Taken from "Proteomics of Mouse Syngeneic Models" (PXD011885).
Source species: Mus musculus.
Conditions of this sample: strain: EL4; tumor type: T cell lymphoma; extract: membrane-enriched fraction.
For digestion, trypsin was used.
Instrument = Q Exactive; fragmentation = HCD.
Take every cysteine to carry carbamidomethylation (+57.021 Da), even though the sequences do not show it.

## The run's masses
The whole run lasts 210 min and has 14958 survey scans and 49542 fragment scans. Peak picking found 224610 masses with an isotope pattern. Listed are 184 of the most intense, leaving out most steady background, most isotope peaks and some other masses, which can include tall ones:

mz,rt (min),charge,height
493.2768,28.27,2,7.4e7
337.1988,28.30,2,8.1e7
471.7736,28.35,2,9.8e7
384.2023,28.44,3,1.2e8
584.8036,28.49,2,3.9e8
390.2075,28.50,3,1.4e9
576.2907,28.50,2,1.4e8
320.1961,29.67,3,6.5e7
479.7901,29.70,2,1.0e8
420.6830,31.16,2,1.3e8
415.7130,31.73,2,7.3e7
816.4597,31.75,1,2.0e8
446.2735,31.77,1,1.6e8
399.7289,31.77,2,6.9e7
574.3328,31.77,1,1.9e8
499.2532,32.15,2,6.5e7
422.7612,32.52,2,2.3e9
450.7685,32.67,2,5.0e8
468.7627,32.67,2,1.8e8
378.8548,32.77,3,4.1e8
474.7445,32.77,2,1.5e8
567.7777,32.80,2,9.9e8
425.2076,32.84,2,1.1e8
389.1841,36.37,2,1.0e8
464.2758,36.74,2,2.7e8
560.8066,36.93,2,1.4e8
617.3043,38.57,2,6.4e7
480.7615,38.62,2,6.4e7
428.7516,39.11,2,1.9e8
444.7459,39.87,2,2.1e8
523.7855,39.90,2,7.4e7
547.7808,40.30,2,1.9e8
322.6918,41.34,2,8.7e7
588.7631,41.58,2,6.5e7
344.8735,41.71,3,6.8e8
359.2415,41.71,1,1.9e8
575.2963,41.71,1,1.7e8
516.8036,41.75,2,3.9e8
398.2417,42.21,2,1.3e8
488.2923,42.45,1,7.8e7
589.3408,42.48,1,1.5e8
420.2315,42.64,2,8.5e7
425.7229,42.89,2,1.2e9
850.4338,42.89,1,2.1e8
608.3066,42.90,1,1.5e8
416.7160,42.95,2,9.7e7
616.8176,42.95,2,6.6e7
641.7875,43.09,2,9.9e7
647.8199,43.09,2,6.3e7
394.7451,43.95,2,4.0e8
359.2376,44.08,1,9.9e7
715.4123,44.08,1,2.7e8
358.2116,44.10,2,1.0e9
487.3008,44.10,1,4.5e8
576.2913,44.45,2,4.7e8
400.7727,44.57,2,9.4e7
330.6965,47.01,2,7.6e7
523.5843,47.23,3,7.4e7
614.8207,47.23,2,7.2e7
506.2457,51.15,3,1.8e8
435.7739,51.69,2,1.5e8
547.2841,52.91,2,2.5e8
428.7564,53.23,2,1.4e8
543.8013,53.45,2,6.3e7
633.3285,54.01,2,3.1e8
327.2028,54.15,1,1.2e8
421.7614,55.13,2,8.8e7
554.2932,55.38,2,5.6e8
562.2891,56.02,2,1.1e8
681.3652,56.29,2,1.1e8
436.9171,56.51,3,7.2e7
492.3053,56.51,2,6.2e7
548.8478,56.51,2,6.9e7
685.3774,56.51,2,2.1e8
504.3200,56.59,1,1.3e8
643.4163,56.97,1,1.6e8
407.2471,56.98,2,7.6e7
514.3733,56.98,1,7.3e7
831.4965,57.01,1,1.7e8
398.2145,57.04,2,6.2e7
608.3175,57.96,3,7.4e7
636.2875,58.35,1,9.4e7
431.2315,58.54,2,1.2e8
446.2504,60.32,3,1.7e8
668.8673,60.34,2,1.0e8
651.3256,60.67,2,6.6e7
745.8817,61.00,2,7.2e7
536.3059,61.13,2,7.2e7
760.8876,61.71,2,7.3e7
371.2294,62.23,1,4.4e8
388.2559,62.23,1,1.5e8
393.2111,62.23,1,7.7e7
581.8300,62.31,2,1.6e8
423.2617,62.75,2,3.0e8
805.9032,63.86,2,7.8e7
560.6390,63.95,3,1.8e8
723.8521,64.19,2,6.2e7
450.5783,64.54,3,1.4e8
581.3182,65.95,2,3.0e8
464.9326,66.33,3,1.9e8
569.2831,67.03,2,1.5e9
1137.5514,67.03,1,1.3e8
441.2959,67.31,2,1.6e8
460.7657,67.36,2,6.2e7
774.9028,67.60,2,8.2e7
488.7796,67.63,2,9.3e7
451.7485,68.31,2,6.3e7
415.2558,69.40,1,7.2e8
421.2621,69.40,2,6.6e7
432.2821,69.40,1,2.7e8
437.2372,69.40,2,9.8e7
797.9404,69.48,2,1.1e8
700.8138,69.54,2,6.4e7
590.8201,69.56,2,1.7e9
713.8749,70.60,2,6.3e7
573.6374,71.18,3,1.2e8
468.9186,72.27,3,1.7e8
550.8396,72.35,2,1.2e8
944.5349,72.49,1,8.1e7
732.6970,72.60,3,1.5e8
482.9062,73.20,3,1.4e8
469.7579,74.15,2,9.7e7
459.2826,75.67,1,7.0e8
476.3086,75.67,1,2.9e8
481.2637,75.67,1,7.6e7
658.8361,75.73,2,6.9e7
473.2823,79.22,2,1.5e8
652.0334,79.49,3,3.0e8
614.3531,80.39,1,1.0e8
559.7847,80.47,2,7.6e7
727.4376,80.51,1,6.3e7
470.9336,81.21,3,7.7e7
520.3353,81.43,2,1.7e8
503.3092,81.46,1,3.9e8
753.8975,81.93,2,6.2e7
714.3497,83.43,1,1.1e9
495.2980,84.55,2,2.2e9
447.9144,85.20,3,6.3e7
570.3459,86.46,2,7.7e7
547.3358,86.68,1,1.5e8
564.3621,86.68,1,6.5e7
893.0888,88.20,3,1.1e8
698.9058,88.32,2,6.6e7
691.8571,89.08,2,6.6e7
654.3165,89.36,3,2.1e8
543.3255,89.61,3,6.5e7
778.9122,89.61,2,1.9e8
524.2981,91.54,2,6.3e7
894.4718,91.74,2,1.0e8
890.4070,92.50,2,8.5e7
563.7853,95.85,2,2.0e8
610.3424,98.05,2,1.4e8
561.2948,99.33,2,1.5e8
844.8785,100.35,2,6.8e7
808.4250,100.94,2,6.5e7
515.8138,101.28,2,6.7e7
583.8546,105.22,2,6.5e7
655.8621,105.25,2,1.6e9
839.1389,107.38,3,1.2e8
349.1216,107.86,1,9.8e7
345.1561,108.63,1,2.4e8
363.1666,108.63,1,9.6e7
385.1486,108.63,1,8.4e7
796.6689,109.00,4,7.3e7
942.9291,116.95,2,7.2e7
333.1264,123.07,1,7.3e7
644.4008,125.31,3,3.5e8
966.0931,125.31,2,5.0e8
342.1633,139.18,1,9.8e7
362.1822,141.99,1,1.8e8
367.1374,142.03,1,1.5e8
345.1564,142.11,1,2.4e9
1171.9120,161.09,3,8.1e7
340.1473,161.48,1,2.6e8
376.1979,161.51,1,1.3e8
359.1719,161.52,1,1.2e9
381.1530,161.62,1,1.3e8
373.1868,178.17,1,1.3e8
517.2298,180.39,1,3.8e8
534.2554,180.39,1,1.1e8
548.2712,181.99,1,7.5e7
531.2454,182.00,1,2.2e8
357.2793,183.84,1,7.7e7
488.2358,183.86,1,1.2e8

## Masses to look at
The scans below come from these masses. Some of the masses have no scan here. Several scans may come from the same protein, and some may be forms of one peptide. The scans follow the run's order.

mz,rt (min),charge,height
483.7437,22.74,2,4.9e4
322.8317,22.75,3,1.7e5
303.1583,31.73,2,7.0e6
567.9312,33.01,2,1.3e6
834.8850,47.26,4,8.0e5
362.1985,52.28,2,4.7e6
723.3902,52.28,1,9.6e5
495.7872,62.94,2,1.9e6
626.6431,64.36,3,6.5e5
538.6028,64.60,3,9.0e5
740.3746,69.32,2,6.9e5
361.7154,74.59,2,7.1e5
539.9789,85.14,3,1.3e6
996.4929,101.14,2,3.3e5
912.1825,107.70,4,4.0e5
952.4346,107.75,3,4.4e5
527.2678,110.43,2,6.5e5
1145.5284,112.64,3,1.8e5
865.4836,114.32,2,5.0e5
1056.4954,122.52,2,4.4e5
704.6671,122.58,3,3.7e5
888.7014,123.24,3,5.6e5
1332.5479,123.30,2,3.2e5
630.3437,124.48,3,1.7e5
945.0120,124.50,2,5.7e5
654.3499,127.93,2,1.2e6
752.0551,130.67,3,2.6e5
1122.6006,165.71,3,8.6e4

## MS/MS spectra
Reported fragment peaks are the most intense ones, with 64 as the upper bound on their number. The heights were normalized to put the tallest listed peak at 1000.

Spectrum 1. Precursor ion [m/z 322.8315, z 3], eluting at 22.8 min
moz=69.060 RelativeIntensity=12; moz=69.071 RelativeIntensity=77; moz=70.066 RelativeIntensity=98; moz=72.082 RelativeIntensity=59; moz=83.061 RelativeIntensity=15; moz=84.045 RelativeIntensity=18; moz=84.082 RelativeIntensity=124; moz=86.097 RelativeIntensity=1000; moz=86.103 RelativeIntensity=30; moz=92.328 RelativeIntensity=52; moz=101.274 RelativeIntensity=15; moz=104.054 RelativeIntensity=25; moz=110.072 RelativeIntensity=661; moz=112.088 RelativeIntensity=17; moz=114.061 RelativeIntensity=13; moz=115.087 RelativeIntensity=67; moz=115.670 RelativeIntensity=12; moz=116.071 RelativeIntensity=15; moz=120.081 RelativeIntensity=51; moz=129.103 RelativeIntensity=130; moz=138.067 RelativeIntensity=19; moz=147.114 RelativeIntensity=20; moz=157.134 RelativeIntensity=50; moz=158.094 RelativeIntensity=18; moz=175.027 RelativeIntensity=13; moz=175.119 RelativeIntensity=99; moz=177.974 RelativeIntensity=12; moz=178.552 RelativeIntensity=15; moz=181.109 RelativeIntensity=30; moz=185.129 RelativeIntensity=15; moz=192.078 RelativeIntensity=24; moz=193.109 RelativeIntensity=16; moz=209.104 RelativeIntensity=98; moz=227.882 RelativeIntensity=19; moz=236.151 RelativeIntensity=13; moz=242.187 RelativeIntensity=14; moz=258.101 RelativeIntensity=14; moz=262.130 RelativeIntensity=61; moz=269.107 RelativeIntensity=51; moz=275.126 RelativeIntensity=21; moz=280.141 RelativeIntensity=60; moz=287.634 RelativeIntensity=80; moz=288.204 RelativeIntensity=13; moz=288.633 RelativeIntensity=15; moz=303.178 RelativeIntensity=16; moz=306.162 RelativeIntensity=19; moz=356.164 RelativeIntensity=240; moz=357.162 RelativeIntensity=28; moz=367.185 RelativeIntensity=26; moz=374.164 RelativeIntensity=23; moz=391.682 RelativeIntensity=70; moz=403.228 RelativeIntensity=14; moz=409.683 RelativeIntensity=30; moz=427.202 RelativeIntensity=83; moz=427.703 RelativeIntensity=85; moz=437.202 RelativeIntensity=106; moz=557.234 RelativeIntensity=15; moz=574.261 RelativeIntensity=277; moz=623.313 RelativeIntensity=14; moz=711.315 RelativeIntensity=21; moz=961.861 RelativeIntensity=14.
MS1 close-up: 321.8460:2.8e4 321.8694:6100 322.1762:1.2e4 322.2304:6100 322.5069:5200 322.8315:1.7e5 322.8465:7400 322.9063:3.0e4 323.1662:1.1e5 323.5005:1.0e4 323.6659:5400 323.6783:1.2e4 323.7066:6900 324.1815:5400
Candidate sequences:
  IAAHHMMR [high]
Assigned peaks:
* 86.097 = imm(L/I)
* 104.054 = imm(M)
* 110.072 = imm(H)
* 112.088 = imm(R-NH3)
* 157.134 = a2
* 158.094 = y1-NH3
* 175.119 = y1
* 181.109 = internal AH-CO
* 185.129 = b2
* 209.104 = internal AH
* 269.107 = internal HM
* 275.126 = internal HH
* 280.141 = internal AAH
* 287.634 = y4(2+)
* 306.162 = y2
* 356.164 = y5(2+)
* 391.682 = y6(2+)
* 427.202 = y7(2+)
* 427.703 = y7(2+) isotope
* 437.202 = y3
* 557.234 = y4-NH3
* 574.261 = y4
* 711.315 = y5

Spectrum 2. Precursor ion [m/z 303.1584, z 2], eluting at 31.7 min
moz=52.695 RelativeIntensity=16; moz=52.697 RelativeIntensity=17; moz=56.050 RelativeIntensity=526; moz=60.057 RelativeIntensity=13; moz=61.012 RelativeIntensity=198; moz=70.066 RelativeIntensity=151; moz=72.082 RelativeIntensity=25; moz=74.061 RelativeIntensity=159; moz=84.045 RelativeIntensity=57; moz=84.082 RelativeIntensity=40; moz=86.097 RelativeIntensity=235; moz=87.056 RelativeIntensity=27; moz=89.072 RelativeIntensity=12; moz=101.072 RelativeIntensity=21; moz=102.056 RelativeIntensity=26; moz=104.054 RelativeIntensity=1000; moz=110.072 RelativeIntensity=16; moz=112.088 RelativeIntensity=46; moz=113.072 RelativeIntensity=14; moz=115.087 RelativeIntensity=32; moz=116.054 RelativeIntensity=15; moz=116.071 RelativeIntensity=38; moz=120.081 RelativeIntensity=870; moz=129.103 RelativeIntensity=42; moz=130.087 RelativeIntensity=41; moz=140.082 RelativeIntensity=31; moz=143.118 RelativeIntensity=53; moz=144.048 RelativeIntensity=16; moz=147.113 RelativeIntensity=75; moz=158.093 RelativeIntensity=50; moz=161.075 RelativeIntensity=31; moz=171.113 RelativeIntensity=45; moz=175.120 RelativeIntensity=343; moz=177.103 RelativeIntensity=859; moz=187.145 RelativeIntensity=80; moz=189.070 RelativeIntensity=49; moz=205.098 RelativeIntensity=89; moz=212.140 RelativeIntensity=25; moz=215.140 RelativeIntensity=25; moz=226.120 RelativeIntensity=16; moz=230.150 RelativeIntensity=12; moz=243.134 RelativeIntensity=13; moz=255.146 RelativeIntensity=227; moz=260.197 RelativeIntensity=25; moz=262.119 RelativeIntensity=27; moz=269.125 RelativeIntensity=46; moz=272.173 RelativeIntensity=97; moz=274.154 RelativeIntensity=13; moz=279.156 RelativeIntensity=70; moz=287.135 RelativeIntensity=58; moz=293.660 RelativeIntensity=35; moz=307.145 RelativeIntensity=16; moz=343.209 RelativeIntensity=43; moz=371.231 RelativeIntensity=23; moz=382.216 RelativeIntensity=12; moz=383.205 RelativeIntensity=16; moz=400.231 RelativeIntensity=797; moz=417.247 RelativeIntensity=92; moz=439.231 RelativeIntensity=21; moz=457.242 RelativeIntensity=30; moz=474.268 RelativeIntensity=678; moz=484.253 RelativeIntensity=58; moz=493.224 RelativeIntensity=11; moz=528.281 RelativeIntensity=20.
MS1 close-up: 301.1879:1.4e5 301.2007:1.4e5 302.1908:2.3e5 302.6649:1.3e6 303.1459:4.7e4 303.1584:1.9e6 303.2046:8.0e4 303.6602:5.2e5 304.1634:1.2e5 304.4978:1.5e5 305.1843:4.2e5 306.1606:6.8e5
Candidate sequences: no peptide assigned

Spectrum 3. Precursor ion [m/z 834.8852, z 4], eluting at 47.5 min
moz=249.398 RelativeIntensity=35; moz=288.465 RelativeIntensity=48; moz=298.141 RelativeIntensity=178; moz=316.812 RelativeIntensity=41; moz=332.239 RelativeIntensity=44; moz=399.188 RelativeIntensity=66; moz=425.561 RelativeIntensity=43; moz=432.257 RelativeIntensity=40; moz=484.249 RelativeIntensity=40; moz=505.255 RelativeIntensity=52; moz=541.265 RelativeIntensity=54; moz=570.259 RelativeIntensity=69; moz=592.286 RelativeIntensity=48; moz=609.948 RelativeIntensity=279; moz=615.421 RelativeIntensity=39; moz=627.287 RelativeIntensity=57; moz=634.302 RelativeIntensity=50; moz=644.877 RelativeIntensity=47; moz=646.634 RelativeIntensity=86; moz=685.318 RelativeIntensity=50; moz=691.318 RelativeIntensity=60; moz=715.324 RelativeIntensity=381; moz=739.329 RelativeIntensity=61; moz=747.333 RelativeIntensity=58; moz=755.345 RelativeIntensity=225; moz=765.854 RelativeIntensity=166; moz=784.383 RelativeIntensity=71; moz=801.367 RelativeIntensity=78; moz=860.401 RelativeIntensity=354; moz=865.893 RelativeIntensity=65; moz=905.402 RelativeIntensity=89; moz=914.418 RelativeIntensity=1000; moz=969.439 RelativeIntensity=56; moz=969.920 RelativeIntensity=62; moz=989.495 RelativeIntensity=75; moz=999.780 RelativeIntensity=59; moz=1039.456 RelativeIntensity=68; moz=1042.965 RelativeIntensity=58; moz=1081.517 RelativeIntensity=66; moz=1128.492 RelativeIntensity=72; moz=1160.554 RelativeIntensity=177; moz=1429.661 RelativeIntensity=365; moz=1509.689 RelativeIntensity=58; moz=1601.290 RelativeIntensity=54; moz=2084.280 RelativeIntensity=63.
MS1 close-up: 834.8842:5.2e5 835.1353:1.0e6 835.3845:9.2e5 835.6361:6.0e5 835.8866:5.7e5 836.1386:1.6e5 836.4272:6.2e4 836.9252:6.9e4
Candidate sequences:
  VPQESKDPAEGN(+0.98)GAQPEATPGDGDKPEETQEK [fairly high]
Assigned peaks:
* 298.141 = internal PAE
* 399.188 = internal PEAT
* 505.255 = y4
* 541.265 = b5
* 609.948 = y17(3+)
* 627.287 = b12(2+)
* 634.302 = y5
* 685.318 = internal PQESKD
* 691.318 = b14(2+)
* 715.324 = y13(2+)
* 755.345 = b15(2+)
* 765.854 = y14(2+)
* 784.383 = b7
* 801.367 = y15(2+)
* 860.401 = y7
* 865.893 = y16(2+)
* 905.402 = y17-H2O(2+)
* 914.418 = y17(2+)
* 969.439 = y18-H2O(2+)
* 969.920 = y18-NH3(2+)
* 1081.517 = b10
* 1128.492 = y22(2+)
* 1160.554 = y10
* 1429.661 = y13
* 1509.689 = b15

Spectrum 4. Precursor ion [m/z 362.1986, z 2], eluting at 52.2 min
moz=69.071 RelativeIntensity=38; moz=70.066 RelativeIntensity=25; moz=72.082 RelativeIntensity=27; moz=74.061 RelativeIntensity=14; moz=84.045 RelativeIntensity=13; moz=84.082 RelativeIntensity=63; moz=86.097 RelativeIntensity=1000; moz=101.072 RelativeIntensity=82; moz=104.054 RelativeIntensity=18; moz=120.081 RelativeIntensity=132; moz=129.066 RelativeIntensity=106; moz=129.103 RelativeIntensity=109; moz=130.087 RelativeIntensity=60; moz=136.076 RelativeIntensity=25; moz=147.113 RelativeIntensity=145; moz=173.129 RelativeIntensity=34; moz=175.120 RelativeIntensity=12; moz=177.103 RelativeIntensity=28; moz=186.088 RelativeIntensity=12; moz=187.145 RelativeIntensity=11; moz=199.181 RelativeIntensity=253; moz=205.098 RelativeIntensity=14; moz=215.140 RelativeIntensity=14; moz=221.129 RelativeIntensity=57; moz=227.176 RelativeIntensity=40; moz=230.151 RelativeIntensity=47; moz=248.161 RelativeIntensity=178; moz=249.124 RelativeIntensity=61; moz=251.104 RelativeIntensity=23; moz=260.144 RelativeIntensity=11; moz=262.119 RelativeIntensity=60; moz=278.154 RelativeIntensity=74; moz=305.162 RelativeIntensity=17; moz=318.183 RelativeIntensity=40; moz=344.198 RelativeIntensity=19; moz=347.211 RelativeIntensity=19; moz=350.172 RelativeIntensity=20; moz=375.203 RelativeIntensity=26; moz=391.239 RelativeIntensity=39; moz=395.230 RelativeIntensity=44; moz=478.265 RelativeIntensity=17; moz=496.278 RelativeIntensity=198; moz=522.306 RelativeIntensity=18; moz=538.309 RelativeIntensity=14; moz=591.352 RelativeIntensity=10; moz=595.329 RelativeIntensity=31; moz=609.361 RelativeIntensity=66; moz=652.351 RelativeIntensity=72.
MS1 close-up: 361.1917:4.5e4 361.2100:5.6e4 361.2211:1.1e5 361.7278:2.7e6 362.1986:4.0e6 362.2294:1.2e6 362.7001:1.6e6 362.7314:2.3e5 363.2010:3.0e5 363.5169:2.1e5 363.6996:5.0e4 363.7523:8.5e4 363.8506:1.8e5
Candidate sequences:
  AGGFLMK [high]
Assigned peaks:
* 84.082 = imm(K-NH3)
* 86.097 = imm(L/I)
* 101.072 = a2
* 104.054 = imm(M)
* 120.081 = imm(F)
* 129.066 = b2
* 129.103 = y1-H2O
* 130.087 = y1-NH3
* 147.113 = y1
* 177.103 = internal GF-CO
* 186.088 = b3
* 205.098 = internal GF
* 260.144 = y2-H2O
* 262.119 = internal GGF
* 278.154 = y2
* 318.183 = internal GFL
* 375.203 = internal GGFL
* 391.239 = y3
* 538.309 = y4
* 595.329 = y5
* 652.351 = y6

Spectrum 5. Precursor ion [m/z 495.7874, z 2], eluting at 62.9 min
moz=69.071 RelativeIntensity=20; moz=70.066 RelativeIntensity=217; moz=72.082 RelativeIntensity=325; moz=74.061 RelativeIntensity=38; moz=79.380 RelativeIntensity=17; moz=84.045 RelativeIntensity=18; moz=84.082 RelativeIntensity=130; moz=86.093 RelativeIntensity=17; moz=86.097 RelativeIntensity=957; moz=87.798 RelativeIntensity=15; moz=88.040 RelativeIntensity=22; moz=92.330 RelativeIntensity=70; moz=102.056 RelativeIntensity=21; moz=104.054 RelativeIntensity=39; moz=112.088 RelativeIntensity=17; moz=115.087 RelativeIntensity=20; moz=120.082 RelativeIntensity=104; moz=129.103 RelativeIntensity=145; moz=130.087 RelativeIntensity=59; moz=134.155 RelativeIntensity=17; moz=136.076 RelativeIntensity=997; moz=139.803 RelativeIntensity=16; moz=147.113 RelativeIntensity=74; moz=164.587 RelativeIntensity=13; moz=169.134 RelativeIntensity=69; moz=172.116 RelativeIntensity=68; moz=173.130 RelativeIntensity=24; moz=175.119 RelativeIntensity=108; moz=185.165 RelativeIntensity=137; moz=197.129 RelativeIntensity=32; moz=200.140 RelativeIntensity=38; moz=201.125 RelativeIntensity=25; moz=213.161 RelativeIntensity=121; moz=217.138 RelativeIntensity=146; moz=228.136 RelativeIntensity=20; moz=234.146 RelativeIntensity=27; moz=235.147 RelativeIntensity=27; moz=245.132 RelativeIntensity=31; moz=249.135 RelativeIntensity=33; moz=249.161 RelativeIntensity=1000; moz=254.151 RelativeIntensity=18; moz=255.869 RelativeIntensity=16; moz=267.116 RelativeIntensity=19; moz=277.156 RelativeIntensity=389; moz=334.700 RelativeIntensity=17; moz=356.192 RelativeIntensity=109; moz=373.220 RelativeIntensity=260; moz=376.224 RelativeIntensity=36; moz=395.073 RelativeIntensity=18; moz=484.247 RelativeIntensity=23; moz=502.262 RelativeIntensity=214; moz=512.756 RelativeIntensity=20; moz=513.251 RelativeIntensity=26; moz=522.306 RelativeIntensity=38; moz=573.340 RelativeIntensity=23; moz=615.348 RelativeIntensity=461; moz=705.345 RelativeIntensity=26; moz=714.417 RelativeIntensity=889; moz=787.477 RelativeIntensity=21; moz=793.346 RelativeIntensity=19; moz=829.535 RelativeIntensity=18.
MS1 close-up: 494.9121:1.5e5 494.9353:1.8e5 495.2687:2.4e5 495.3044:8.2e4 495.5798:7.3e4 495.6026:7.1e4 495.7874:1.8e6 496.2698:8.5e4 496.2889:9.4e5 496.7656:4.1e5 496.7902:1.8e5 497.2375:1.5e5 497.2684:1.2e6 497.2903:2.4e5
Candidate sequences:
  YIVIEPTR [high]
Assigned peaks:
* 70.066 = imm(P)
* 72.082 = imm(V)
* 74.061 = imm(T)
* 84.045 = imm(E-H2O)
* 86.097 = imm(L/I)
* 102.056 = imm(E)
* 112.088 = imm(R-NH3)
* 136.076 = imm(Y)
* 175.119 = y1
* 185.165 = internal IV-CO
* 213.161 = internal IV
* 249.161 = a2
* 277.156 = b2
* 356.192 = y3-NH3
* 373.220 = y3
* 376.224 = b3
* 502.262 = y4
* 615.348 = y5
* 714.417 = y6

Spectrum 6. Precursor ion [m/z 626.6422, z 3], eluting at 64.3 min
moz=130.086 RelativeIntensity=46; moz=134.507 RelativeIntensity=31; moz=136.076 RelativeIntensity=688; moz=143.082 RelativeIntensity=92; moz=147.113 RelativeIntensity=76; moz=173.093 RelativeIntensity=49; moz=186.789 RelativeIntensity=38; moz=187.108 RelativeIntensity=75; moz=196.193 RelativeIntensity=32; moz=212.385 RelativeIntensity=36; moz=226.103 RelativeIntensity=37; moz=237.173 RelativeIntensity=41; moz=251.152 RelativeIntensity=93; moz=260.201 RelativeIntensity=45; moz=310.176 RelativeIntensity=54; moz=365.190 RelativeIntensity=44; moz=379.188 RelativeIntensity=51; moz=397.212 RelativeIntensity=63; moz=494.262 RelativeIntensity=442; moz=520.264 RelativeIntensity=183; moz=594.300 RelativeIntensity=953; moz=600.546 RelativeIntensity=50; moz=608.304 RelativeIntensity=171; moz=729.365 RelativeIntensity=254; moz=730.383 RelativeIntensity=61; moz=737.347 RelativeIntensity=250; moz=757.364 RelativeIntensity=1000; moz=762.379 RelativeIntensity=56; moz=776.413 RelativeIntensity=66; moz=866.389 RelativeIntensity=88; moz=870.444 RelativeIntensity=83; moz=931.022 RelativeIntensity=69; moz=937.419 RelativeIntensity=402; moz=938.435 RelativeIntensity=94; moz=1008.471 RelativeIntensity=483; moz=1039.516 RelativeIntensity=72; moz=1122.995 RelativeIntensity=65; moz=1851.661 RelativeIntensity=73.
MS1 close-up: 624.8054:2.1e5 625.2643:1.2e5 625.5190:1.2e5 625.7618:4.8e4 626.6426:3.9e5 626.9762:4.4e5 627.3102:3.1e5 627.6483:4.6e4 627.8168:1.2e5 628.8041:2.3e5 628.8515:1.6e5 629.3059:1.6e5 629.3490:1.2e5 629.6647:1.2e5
Candidate sequences:
  HLATGNYLAAEENPSYK [high]
Assigned peaks:
* 130.086 = y1-NH3
* 136.076 = imm(Y)
* 143.082 = internal AA
* 147.113 = y1
* 173.093 = internal AT
* 251.152 = b2
* 310.176 = y2
* 379.188 = b7(2+)
* 397.212 = y3
* 494.262 = y4
* 594.300 = b6
* 608.304 = y5
* 729.365 = a7
* 737.347 = y6
* 757.364 = b7
* 866.389 = y7
* 870.444 = b8
* 937.419 = y8
* 1008.471 = y9

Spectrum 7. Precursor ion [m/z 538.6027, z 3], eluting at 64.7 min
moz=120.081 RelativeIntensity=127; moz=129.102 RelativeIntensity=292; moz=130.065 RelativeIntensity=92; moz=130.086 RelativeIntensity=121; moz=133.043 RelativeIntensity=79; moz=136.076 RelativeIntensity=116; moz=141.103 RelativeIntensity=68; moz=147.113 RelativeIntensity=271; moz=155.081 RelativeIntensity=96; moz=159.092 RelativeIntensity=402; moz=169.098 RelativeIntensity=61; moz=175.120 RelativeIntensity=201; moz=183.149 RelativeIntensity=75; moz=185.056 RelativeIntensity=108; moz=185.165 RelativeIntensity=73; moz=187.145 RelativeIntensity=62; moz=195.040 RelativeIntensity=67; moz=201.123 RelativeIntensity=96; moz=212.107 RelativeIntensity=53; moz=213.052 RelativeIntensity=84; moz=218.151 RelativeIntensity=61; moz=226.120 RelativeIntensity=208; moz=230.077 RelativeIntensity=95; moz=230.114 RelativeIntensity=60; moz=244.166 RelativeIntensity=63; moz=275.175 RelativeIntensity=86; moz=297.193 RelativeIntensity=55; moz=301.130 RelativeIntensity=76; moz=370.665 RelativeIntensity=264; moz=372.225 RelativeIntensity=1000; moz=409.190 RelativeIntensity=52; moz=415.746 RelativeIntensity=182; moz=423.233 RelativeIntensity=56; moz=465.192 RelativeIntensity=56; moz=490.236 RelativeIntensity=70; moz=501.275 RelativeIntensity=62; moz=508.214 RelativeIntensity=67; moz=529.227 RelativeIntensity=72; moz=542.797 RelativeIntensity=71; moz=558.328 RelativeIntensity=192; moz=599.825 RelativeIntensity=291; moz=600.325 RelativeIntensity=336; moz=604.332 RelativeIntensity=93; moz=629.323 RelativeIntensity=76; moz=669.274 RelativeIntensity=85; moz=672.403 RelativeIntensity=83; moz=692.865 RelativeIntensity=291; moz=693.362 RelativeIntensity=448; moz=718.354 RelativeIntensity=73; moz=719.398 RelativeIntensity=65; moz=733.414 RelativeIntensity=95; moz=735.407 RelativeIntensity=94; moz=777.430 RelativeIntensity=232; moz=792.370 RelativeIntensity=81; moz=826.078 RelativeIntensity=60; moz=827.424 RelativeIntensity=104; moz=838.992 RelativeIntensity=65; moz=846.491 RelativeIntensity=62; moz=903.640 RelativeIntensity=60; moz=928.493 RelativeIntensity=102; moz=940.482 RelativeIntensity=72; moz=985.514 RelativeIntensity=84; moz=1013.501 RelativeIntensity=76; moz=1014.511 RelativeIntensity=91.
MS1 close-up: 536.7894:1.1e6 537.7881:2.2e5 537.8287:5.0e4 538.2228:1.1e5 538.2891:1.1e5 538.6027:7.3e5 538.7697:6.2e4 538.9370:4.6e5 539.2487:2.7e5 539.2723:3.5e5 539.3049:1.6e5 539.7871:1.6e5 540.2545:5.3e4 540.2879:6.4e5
Candidate sequences:
  DNWNRPICSVPGAK [high]
Assigned peaks:
* 129.102 = y1-H2O
* 130.086 = y1-NH3
* 133.043 = imm(C(cam))
* 147.113 = y1
* 159.092 = imm(W)
* 201.123 = y2-NH3
* 213.052 = b2-NH3
* 218.151 = y2
* 226.120 = internal PGA
* 230.077 = b2
* 275.175 = y3
* 372.225 = y4
* 542.797 = y10(2+)
* 558.328 = y6
* 599.825 = y11(2+)
* 600.325 = y11(2+) isotope
* 669.274 = b5-NH3
* 692.865 = y12(2+)
* 693.362 = y12(2+) isotope
* 718.354 = y7
* 928.493 = y9

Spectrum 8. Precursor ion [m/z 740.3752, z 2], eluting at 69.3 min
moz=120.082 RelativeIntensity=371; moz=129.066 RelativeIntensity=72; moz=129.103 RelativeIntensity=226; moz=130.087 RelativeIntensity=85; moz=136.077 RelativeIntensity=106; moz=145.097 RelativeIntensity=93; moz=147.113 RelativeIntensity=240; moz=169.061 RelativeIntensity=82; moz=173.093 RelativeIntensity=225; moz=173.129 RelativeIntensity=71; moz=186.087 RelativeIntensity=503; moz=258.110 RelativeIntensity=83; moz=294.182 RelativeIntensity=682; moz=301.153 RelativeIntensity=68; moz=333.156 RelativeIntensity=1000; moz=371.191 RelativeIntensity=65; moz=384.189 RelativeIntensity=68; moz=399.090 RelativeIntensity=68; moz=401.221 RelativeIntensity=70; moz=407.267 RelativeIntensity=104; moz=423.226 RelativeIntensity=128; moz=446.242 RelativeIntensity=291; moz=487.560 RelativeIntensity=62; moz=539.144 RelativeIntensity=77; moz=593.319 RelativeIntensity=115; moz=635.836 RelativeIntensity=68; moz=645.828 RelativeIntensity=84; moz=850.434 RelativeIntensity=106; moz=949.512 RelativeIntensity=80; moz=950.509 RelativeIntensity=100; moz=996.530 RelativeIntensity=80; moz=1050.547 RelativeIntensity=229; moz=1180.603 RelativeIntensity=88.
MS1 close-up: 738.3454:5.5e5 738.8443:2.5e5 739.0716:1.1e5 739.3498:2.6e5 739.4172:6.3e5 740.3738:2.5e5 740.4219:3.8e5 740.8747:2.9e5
Candidate sequences:
  TAQETVQEGIFEK [high]
Assigned peaks:
* 120.082 = imm(F)
* 129.103 = y1-H2O
* 130.087 = y1-NH3
* 145.097 = a2
* 147.113 = y1
* 173.093 = b2
* 301.153 = b3
* 423.226 = y3
* 850.434 = y7
* 949.512 = y8
* 1050.547 = y9

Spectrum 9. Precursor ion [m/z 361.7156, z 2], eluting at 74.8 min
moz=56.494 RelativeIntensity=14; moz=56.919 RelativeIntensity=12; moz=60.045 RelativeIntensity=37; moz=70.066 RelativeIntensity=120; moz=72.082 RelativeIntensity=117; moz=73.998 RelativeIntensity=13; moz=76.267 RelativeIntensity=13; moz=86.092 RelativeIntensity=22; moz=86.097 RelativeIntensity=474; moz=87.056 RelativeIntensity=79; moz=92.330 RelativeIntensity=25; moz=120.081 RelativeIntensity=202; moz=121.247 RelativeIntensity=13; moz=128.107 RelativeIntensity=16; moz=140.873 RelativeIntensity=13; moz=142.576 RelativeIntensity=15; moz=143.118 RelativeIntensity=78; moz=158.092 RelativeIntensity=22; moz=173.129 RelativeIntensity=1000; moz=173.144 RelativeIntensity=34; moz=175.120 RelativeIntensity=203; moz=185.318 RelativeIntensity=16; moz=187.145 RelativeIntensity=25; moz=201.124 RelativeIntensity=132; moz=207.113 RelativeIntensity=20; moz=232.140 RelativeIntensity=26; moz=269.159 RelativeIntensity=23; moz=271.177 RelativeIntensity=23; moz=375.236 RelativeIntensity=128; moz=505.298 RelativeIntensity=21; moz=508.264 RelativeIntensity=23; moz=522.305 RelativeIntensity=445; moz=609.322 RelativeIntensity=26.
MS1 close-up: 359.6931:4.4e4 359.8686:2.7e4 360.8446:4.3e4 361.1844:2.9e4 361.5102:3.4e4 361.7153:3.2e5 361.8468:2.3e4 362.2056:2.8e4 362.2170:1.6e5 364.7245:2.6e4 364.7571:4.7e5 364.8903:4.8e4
Candidate sequences: not identified

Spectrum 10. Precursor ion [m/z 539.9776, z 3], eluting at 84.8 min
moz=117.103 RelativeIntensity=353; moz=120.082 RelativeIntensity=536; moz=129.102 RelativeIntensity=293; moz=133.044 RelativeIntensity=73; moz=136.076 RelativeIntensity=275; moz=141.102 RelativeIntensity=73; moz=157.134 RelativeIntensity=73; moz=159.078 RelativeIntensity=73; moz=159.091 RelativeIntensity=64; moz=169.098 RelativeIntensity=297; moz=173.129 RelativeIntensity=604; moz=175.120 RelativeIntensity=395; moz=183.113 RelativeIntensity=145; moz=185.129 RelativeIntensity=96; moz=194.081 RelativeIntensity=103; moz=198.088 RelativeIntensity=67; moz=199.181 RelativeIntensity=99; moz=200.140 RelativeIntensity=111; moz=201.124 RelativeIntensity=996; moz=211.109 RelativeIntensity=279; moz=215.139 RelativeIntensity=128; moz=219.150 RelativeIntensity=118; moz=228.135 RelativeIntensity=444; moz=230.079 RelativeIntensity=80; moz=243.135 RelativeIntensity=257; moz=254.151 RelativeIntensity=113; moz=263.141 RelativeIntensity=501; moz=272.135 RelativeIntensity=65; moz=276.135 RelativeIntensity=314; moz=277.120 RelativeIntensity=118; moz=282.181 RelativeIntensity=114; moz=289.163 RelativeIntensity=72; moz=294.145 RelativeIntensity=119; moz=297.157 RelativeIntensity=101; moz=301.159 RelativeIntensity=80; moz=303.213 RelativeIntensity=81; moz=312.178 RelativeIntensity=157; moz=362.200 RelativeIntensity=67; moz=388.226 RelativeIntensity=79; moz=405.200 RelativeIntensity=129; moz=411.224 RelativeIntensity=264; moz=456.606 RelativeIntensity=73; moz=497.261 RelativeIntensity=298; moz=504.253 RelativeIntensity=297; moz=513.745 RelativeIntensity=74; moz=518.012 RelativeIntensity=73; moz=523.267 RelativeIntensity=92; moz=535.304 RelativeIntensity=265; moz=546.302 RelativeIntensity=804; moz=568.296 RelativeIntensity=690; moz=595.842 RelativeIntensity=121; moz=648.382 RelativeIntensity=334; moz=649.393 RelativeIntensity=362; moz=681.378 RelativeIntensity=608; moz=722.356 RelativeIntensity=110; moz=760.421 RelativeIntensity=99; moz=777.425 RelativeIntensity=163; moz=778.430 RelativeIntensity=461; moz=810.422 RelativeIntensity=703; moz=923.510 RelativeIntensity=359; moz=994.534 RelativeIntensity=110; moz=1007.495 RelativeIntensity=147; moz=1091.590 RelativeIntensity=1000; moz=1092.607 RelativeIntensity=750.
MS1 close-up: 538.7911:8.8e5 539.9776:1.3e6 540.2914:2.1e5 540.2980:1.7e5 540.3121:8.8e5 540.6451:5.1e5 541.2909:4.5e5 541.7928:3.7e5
Candidate sequences:
  VQSIVPALEIANAHR [high]
Assigned peaks:
* 141.102 = internal PA-CO
* 157.134 = internal AL-CO
* 169.098 = internal PA
* 173.129 = internal SI-CO
* 175.120 = y1
* 183.113 = internal SI-H2O
* 185.129 = internal AL
* 200.140 = a2
* 201.124 = internal SI
* 211.109 = b2-NH3
* 215.139 = internal LE-CO
* 228.135 = b2
* 243.135 = internal LE
* 276.135 = y5-NH3(2+)
* 282.181 = internal PAL
* 297.157 = b3-H2O
* 312.178 = y2
* 411.224 = b4-NH3
* 497.261 = y4
* 546.302 = y10(2+)
* 568.296 = y5
* 595.842 = y11(2+)
* 681.378 = y6
* 810.422 = y7
* 923.510 = y8
* 994.534 = y9
* 1091.590 = y10

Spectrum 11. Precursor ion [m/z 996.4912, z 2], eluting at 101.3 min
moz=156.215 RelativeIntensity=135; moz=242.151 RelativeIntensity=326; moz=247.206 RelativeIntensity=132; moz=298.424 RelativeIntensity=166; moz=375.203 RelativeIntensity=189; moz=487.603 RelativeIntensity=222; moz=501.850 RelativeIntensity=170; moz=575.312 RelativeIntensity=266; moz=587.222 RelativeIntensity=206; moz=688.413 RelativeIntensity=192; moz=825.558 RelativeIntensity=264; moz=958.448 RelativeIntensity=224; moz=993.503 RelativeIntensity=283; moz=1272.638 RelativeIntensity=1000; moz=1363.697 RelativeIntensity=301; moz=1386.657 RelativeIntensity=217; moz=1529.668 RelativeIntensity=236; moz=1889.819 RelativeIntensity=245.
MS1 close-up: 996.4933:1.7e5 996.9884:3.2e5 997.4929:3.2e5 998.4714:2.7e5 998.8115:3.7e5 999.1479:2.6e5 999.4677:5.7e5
Candidate sequences:
  IQEEEAEGISSMLSLNNK [fairly high]
Assigned peaks:
* 242.151 = b2
* 375.203 = y3
* 575.312 = y5
* 993.503 = y9
* 1363.697 = y13

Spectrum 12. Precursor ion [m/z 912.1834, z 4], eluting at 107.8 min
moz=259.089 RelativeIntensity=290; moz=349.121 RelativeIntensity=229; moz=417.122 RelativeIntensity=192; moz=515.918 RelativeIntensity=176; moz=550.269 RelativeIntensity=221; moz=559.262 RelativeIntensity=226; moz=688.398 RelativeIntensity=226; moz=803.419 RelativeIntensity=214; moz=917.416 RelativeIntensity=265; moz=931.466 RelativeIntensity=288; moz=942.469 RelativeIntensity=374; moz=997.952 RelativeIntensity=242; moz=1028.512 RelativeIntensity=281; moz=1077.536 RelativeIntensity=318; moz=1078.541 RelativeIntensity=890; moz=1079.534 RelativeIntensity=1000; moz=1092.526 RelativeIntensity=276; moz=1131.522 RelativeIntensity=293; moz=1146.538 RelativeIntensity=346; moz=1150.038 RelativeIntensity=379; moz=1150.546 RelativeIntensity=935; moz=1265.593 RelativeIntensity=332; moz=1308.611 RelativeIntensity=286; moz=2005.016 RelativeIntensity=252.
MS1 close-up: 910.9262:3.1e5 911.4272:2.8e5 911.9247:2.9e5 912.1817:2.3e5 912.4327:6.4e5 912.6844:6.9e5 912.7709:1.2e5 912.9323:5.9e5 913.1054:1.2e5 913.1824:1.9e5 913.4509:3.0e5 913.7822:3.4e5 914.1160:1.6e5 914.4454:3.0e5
Candidate sequences:
  SPVSGSECLLSMVDEGNPHHYFVATQDQNLSVK [fairly high]
Assigned peaks:
* 688.398 = y6
* 803.419 = y7
* 917.416 = b9
* 942.469 = y16(2+)
* 1092.526 = y19(2+)
* 1150.038 = y20(2+)
* 1150.546 = y20(2+) isotope
* 1308.611 = y23(2+)

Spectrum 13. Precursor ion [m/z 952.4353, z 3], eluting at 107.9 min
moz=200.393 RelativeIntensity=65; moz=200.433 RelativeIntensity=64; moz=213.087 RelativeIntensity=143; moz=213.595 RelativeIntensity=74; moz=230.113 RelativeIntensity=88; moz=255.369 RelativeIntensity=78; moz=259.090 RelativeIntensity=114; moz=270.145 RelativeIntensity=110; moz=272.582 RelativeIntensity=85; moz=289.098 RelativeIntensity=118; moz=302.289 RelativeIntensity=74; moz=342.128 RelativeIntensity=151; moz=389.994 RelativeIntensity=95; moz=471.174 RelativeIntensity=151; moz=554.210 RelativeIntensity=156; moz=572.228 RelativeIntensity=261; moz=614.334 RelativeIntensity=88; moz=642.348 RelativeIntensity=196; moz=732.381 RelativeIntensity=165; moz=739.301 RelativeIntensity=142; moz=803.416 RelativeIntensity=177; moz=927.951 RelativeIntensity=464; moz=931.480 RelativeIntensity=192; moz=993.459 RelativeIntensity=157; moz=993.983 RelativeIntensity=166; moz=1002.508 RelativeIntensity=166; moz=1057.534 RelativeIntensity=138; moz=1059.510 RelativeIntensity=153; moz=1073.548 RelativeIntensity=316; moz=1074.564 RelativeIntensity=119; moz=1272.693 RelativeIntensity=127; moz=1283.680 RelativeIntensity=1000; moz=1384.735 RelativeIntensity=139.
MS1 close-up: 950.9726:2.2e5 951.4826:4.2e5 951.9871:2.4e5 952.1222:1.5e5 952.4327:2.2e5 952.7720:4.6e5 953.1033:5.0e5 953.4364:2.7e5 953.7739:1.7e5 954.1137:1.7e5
Candidate sequences:
  SSLCQYMMPDEETPLAAQAYGLSHR [fairly high]
Assigned peaks:
* 213.087 = internal PD
* 259.090 = internal EE
* 270.145 = b3-H2O
* 289.098 = internal CQ
* 342.128 = internal PDE
* 471.174 = internal PDEE
* 554.210 = internal QYMM
* 642.348 = y12(2+)
* 732.381 = y6
* 739.301 = b6
* 803.416 = y7
* 927.951 = y17(2+)
* 931.480 = y8
* 993.459 = y18(2+)
* 1002.508 = y9
* 1073.548 = y10
* 1283.680 = y12
* 1384.735 = y13

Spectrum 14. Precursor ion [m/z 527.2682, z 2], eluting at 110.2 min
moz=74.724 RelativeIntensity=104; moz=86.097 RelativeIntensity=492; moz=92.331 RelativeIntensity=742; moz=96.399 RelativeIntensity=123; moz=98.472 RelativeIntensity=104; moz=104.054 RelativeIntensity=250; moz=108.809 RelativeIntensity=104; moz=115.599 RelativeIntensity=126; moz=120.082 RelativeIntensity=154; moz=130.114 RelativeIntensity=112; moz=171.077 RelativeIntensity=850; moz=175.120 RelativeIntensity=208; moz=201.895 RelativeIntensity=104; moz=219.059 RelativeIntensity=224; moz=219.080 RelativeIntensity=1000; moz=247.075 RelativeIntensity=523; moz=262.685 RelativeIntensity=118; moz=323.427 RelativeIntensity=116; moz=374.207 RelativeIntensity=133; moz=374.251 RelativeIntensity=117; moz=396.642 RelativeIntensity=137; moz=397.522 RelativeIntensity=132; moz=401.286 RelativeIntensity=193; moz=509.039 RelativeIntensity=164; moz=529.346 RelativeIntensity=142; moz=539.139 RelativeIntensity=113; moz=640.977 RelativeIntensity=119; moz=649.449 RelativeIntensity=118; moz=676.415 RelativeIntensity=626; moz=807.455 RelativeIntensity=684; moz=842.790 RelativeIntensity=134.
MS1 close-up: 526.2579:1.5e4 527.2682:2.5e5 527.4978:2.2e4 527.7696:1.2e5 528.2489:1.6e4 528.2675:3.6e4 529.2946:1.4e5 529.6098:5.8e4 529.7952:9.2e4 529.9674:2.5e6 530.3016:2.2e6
Candidate sequences:
  DMMFQLLR [high]
Assigned peaks:
* 86.097 = imm(L/I)
* 104.054 = imm(M)
* 120.082 = imm(F)
* 175.120 = y1
* 219.080 = a2
* 247.075 = b2
* 401.286 = y3
* 529.346 = y4
* 676.415 = y5
* 807.455 = y6

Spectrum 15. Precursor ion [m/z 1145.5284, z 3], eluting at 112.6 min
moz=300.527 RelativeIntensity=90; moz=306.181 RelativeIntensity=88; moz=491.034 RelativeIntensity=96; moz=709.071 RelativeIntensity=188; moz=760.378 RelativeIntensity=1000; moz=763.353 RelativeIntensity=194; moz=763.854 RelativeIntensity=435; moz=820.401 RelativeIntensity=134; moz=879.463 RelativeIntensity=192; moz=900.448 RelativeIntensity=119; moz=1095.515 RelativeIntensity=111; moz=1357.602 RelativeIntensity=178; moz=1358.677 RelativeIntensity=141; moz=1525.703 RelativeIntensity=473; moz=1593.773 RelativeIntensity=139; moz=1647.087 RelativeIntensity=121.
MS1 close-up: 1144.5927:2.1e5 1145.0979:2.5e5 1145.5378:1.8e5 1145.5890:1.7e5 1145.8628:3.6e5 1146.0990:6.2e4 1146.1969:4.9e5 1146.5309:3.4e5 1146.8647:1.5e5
Candidate sequences:
  KEFVEVFPMQDSGADGTAPAFDSSTATMNLDR [low]
Assigned peaks:
* 763.353 = y14(2+)
* 820.401 = y7
* 879.463 = b7
* 1095.515 = y10
* 1357.602 = y12
* 1525.703 = y14

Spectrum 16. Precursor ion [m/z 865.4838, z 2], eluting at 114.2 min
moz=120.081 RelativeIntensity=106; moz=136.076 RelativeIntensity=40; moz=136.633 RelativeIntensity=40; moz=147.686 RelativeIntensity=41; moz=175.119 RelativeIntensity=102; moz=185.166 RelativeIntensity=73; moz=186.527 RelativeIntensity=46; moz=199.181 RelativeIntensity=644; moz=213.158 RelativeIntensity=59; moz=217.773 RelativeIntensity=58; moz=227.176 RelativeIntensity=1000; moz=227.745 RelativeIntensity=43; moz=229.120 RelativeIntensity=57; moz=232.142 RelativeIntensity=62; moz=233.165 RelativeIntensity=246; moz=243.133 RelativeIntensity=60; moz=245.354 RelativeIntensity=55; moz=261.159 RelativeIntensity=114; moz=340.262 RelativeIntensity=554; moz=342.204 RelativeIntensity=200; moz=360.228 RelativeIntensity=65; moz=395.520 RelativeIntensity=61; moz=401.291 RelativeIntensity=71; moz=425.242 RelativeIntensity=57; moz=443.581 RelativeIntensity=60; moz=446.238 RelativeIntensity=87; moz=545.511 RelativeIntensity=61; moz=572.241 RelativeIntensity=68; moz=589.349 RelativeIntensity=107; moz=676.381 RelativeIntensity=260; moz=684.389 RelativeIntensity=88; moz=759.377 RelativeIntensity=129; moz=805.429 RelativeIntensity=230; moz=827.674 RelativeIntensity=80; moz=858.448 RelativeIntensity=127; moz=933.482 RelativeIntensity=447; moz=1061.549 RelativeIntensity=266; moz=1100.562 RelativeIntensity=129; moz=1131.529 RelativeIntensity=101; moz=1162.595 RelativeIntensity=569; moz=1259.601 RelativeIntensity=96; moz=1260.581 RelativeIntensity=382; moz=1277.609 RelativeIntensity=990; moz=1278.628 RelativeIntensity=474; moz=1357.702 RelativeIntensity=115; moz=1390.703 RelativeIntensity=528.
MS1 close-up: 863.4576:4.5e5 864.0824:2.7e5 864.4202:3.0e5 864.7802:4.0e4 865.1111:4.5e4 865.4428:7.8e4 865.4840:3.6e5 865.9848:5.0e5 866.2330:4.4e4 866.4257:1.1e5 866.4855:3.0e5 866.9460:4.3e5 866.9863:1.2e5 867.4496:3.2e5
Candidate sequences:
  LLLLDTQQESGMLLR [high]
Assigned peaks:
* 175.119 = y1
* 199.181 = a2
* 227.176 = b2
* 229.120 = internal LD
* 340.262 = b3
* 342.204 = internal LLD
* 401.291 = y3
* 589.349 = y5
* 676.381 = y6
* 805.429 = y7
* 933.482 = y8
* 1061.549 = y9
* 1162.595 = y10
* 1259.601 = y11-H2O
* 1260.581 = y11-NH3
* 1277.609 = y11
* 1390.703 = y12

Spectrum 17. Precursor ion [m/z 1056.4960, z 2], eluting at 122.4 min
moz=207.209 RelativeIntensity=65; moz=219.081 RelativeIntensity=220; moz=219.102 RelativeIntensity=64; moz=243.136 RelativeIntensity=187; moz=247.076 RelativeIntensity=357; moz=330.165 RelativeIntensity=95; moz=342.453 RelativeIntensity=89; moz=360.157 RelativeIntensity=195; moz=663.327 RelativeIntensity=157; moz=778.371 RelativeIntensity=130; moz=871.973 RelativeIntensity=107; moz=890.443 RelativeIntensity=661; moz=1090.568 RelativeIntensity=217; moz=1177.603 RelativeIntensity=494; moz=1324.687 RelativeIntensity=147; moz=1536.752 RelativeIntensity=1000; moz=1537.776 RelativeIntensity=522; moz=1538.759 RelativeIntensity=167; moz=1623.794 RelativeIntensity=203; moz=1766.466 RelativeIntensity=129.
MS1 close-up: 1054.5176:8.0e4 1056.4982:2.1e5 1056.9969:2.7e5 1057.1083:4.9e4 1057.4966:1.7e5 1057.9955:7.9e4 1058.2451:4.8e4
Candidate sequences:
  DMLESPDFSTVLNTCLNR [high]
Assigned peaks:
* 219.081 = a2
* 243.136 = internal LE
* 247.076 = b2
* 330.165 = internal LES
* 360.157 = b3
* 663.327 = y5
* 890.443 = y7
* 1090.568 = y9
* 1177.603 = y10
* 1324.687 = y11
* 1536.752 = y13
* 1623.794 = y14

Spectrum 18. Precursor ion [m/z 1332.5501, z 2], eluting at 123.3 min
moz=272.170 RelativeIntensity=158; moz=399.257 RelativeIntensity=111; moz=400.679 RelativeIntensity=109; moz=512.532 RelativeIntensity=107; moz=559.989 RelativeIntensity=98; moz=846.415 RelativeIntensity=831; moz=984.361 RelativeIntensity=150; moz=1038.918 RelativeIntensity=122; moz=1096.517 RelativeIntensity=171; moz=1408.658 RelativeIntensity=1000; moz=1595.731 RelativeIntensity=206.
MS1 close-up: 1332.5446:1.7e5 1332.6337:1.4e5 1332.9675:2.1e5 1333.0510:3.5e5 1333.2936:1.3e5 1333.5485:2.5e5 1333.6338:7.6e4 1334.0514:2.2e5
Candidate sequences:
  DGSDYEGWCWPGSASYPDFTNPR [low]
Assigned peaks:
* 272.170 = y2
* 846.415 = y7
* 1096.517 = y9
* 1408.658 = y13

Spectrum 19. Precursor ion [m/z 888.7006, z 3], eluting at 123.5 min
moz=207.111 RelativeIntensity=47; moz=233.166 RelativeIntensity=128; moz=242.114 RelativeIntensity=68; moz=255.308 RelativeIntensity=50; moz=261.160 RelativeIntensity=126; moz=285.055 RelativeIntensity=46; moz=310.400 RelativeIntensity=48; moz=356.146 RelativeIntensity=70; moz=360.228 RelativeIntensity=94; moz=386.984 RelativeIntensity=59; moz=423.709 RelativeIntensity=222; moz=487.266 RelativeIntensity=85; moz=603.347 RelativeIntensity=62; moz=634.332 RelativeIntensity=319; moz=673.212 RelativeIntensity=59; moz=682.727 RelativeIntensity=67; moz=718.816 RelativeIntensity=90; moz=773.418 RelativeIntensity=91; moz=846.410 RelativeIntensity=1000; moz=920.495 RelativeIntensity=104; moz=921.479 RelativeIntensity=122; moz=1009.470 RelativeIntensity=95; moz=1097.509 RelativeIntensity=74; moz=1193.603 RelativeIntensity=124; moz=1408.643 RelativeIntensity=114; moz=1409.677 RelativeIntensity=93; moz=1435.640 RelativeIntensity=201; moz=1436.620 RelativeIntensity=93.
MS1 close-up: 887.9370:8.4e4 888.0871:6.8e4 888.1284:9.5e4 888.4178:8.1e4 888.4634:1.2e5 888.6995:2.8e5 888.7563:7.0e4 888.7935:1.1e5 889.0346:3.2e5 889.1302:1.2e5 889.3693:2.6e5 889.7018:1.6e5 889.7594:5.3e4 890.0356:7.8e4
Candidate sequences:
  DGSDYEGWCWPGSASYPDFTNPR [low]
Assigned peaks:
* 242.114 = internal PGS
* 423.709 = y7(2+)
* 487.266 = y4
* 634.332 = y5
* 846.410 = y7
* 1009.470 = y8
* 1408.643 = y13

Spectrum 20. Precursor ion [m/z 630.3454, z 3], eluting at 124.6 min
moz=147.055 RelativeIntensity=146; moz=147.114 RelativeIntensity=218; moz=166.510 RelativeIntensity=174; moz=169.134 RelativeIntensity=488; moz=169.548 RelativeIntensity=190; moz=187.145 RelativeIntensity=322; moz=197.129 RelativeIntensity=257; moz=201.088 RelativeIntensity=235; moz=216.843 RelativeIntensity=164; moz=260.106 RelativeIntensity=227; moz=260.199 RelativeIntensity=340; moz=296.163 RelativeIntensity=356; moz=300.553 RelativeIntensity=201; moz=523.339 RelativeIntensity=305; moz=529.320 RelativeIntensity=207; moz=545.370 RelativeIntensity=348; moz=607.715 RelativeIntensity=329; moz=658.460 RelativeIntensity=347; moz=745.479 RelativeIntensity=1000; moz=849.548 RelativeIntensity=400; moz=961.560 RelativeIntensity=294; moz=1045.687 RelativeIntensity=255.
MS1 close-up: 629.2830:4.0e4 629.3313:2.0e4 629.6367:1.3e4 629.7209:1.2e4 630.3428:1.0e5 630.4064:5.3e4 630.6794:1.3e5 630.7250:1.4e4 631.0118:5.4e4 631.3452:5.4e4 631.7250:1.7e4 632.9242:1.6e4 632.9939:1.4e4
Candidate sequences:
  EALMQQLNSESLTALLK [high]
Assigned peaks:
* 147.114 = y1
* 187.145 = y3(2+)
* 201.088 = b2
* 260.106 = internal MQ
* 260.199 = y2
* 296.163 = b3-H2O
* 545.370 = y5
* 658.460 = y6
* 745.479 = y7
* 961.560 = y9

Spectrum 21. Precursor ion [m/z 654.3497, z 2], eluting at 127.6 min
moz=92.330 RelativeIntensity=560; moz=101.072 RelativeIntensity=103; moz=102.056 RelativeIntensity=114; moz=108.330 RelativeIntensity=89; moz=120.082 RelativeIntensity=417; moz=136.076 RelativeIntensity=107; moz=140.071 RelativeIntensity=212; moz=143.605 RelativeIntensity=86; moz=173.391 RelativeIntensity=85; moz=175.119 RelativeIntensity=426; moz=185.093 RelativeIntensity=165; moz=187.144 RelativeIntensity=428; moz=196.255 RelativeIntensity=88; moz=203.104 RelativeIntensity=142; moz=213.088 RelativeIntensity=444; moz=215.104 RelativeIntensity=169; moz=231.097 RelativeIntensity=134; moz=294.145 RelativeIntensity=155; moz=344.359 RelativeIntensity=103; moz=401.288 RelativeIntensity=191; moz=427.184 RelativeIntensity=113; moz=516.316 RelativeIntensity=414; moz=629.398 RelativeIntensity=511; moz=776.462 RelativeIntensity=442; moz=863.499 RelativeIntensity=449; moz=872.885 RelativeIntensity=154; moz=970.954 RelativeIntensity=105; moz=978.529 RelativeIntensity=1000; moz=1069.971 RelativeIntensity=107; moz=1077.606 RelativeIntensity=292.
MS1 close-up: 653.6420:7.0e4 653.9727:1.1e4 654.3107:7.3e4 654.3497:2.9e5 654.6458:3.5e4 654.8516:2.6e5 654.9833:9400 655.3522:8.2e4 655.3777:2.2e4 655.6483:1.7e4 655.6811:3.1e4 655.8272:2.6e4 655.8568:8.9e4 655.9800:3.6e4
Candidate sequences:
  ETVDSFLDLLR [high]
Assigned peaks:
* 102.056 = a1
* 120.082 = imm(F)
* 175.119 = y1
* 203.104 = a2
* 213.088 = b2-H2O
* 215.104 = internal VD
* 231.097 = b2
* 401.288 = y3
* 427.184 = b4-H2O
* 516.316 = y4
* 629.398 = y5
* 776.462 = y6
* 863.499 = y7
* 978.529 = y8
* 1077.606 = y9

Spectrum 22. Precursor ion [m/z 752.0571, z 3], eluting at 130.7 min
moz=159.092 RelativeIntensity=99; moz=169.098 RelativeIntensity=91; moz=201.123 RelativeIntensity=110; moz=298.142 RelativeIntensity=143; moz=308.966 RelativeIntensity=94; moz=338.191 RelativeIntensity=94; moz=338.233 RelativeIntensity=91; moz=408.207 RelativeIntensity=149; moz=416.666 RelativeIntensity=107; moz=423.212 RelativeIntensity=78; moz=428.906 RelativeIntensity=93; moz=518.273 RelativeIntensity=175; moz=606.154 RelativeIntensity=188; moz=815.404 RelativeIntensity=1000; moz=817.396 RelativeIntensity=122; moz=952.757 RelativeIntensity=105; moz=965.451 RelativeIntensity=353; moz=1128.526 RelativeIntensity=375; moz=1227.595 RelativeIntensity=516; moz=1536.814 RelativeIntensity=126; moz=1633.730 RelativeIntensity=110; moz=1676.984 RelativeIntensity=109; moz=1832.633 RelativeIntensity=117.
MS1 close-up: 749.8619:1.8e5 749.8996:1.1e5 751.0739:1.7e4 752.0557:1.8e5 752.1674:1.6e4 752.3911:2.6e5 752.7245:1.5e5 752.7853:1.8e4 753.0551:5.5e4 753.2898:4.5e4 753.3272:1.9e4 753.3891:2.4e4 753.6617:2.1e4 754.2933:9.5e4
Candidate sequences:
  EHLIDELDYVLVPAEAWNK [fairly high]
Assigned peaks:
* 159.092 = imm(W)
* 169.098 = internal PA
* 298.142 = internal PAE
* 408.207 = y7(2+)
* 518.273 = y4
* 815.404 = y7
* 965.451 = b8
* 1128.526 = b9
* 1227.595 = b10
* 1536.814 = b13

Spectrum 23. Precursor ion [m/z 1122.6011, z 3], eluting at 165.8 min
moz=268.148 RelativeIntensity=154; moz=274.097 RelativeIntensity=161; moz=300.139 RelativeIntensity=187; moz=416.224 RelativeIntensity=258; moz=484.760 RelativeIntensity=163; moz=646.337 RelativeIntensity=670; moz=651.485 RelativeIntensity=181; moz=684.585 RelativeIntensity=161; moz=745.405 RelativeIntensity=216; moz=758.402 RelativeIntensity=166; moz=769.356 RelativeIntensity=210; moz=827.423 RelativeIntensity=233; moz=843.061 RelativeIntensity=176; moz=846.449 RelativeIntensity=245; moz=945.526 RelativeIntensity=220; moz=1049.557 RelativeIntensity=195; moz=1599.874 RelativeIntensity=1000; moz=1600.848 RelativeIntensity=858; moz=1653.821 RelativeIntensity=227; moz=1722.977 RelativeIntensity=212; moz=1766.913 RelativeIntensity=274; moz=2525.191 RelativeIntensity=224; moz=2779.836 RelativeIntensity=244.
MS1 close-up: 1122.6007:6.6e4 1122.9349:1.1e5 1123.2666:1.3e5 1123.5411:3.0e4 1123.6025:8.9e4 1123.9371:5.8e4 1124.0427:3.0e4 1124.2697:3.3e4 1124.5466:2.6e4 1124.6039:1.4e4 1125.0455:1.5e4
Candidate sequences:
  VNLIGEHTDYNQGLVLPMALELVTVMVGSPR [low]
Assigned peaks:
* 300.139 = internal PMA
* 416.224 = y4
* 646.337 = y6
* 745.405 = y7
* 769.356 = b14-NH3(2+)
* 827.423 = b15(2+)
* 846.449 = y8
* 945.526 = y9
* 1599.874 = y15
* 1653.821 = b15
* 1766.913 = b16

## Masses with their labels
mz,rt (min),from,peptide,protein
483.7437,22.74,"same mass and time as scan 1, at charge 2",IAAHHMMR,Cnot1
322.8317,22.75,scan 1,IAAHHMMR,Cnot1
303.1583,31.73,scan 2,no label,-
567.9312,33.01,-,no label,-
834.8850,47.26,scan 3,VPQESKDPAEGN(+0.98)GAQPEATPGDGDKPEETQEK,Ganab
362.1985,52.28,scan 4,AGGFLMK,Pgk1
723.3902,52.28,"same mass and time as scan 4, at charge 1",AGGFLMK,Pgk1
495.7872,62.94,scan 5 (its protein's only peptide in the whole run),YIVIEPTR,Tmem11 (rests on one peptide)
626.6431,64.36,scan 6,HLATGNYLAAEENPSYK,Itpr3
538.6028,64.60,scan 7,DNWNRPICSVPGAK,Sptlc2
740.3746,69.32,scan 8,TAQETVQEGIFEK,Mphosph8
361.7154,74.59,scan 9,no label,-
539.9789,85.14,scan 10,VQSIVPALEIANAHR,Hspd1
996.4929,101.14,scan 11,IQEEEAEGISSMLSLNNK,Itpr3
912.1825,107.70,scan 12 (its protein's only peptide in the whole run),SPVSGSECLLSMVDEGNPHHYFVATQDQNLSVK,Utp23 (rests on one peptide)
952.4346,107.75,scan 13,SSLCQYMMPDEETPLAAQAYGLSHR,Pex3
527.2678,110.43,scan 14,DMMFQLLR,Cdk6
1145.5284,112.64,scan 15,KEFVEVFPMQDSGADGTAPAFDSSTATMNLDR (uncertain),"Itpr3, if the peptide is right"
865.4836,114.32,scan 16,LLLLDTQQESGMLLR,Tsr1
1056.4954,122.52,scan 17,DMLESPDFSTVLNTCLNR,Pex3
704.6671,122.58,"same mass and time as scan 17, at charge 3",DMLESPDFSTVLNTCLNR,Pex3
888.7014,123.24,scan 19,DGSDYEGWCWPGSASYPDFTNPR (uncertain),"Ganab, if the peptide is right"
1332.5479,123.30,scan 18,DGSDYEGWCWPGSASYPDFTNPR (uncertain),"Ganab, if the peptide is right"
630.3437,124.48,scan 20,EALMQQLNSESLTALLK,Pex3
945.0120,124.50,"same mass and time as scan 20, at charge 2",EALMQQLNSESLTALLK,Pex3
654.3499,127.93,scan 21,ETVDSFLDLLR,Slc1a4
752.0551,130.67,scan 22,EHLIDELDYVLVPAEAWNK,Usp4
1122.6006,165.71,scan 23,VNLIGEHTDYNQGLVLPMALELVTVMVGSPR (uncertain),"Galk1, if the peptide is right"

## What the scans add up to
- Scans 6 and 11: 2 peptides of Inositol 1,4,5-trisphosphate-gated calcium channel ITPR3 (Itpr3, P70227). These scans cover residues 308-324 and 2076-2093 of its 2670 residues. Scan 15 may belong here too.
- Scans 13, 17 and 20: 3 peptides of Peroxisomal biogenesis factor 3 (Pex3, Q9QXY9). These scans cover residues 78-94, 231-255 and 268-285 of its 372 residues.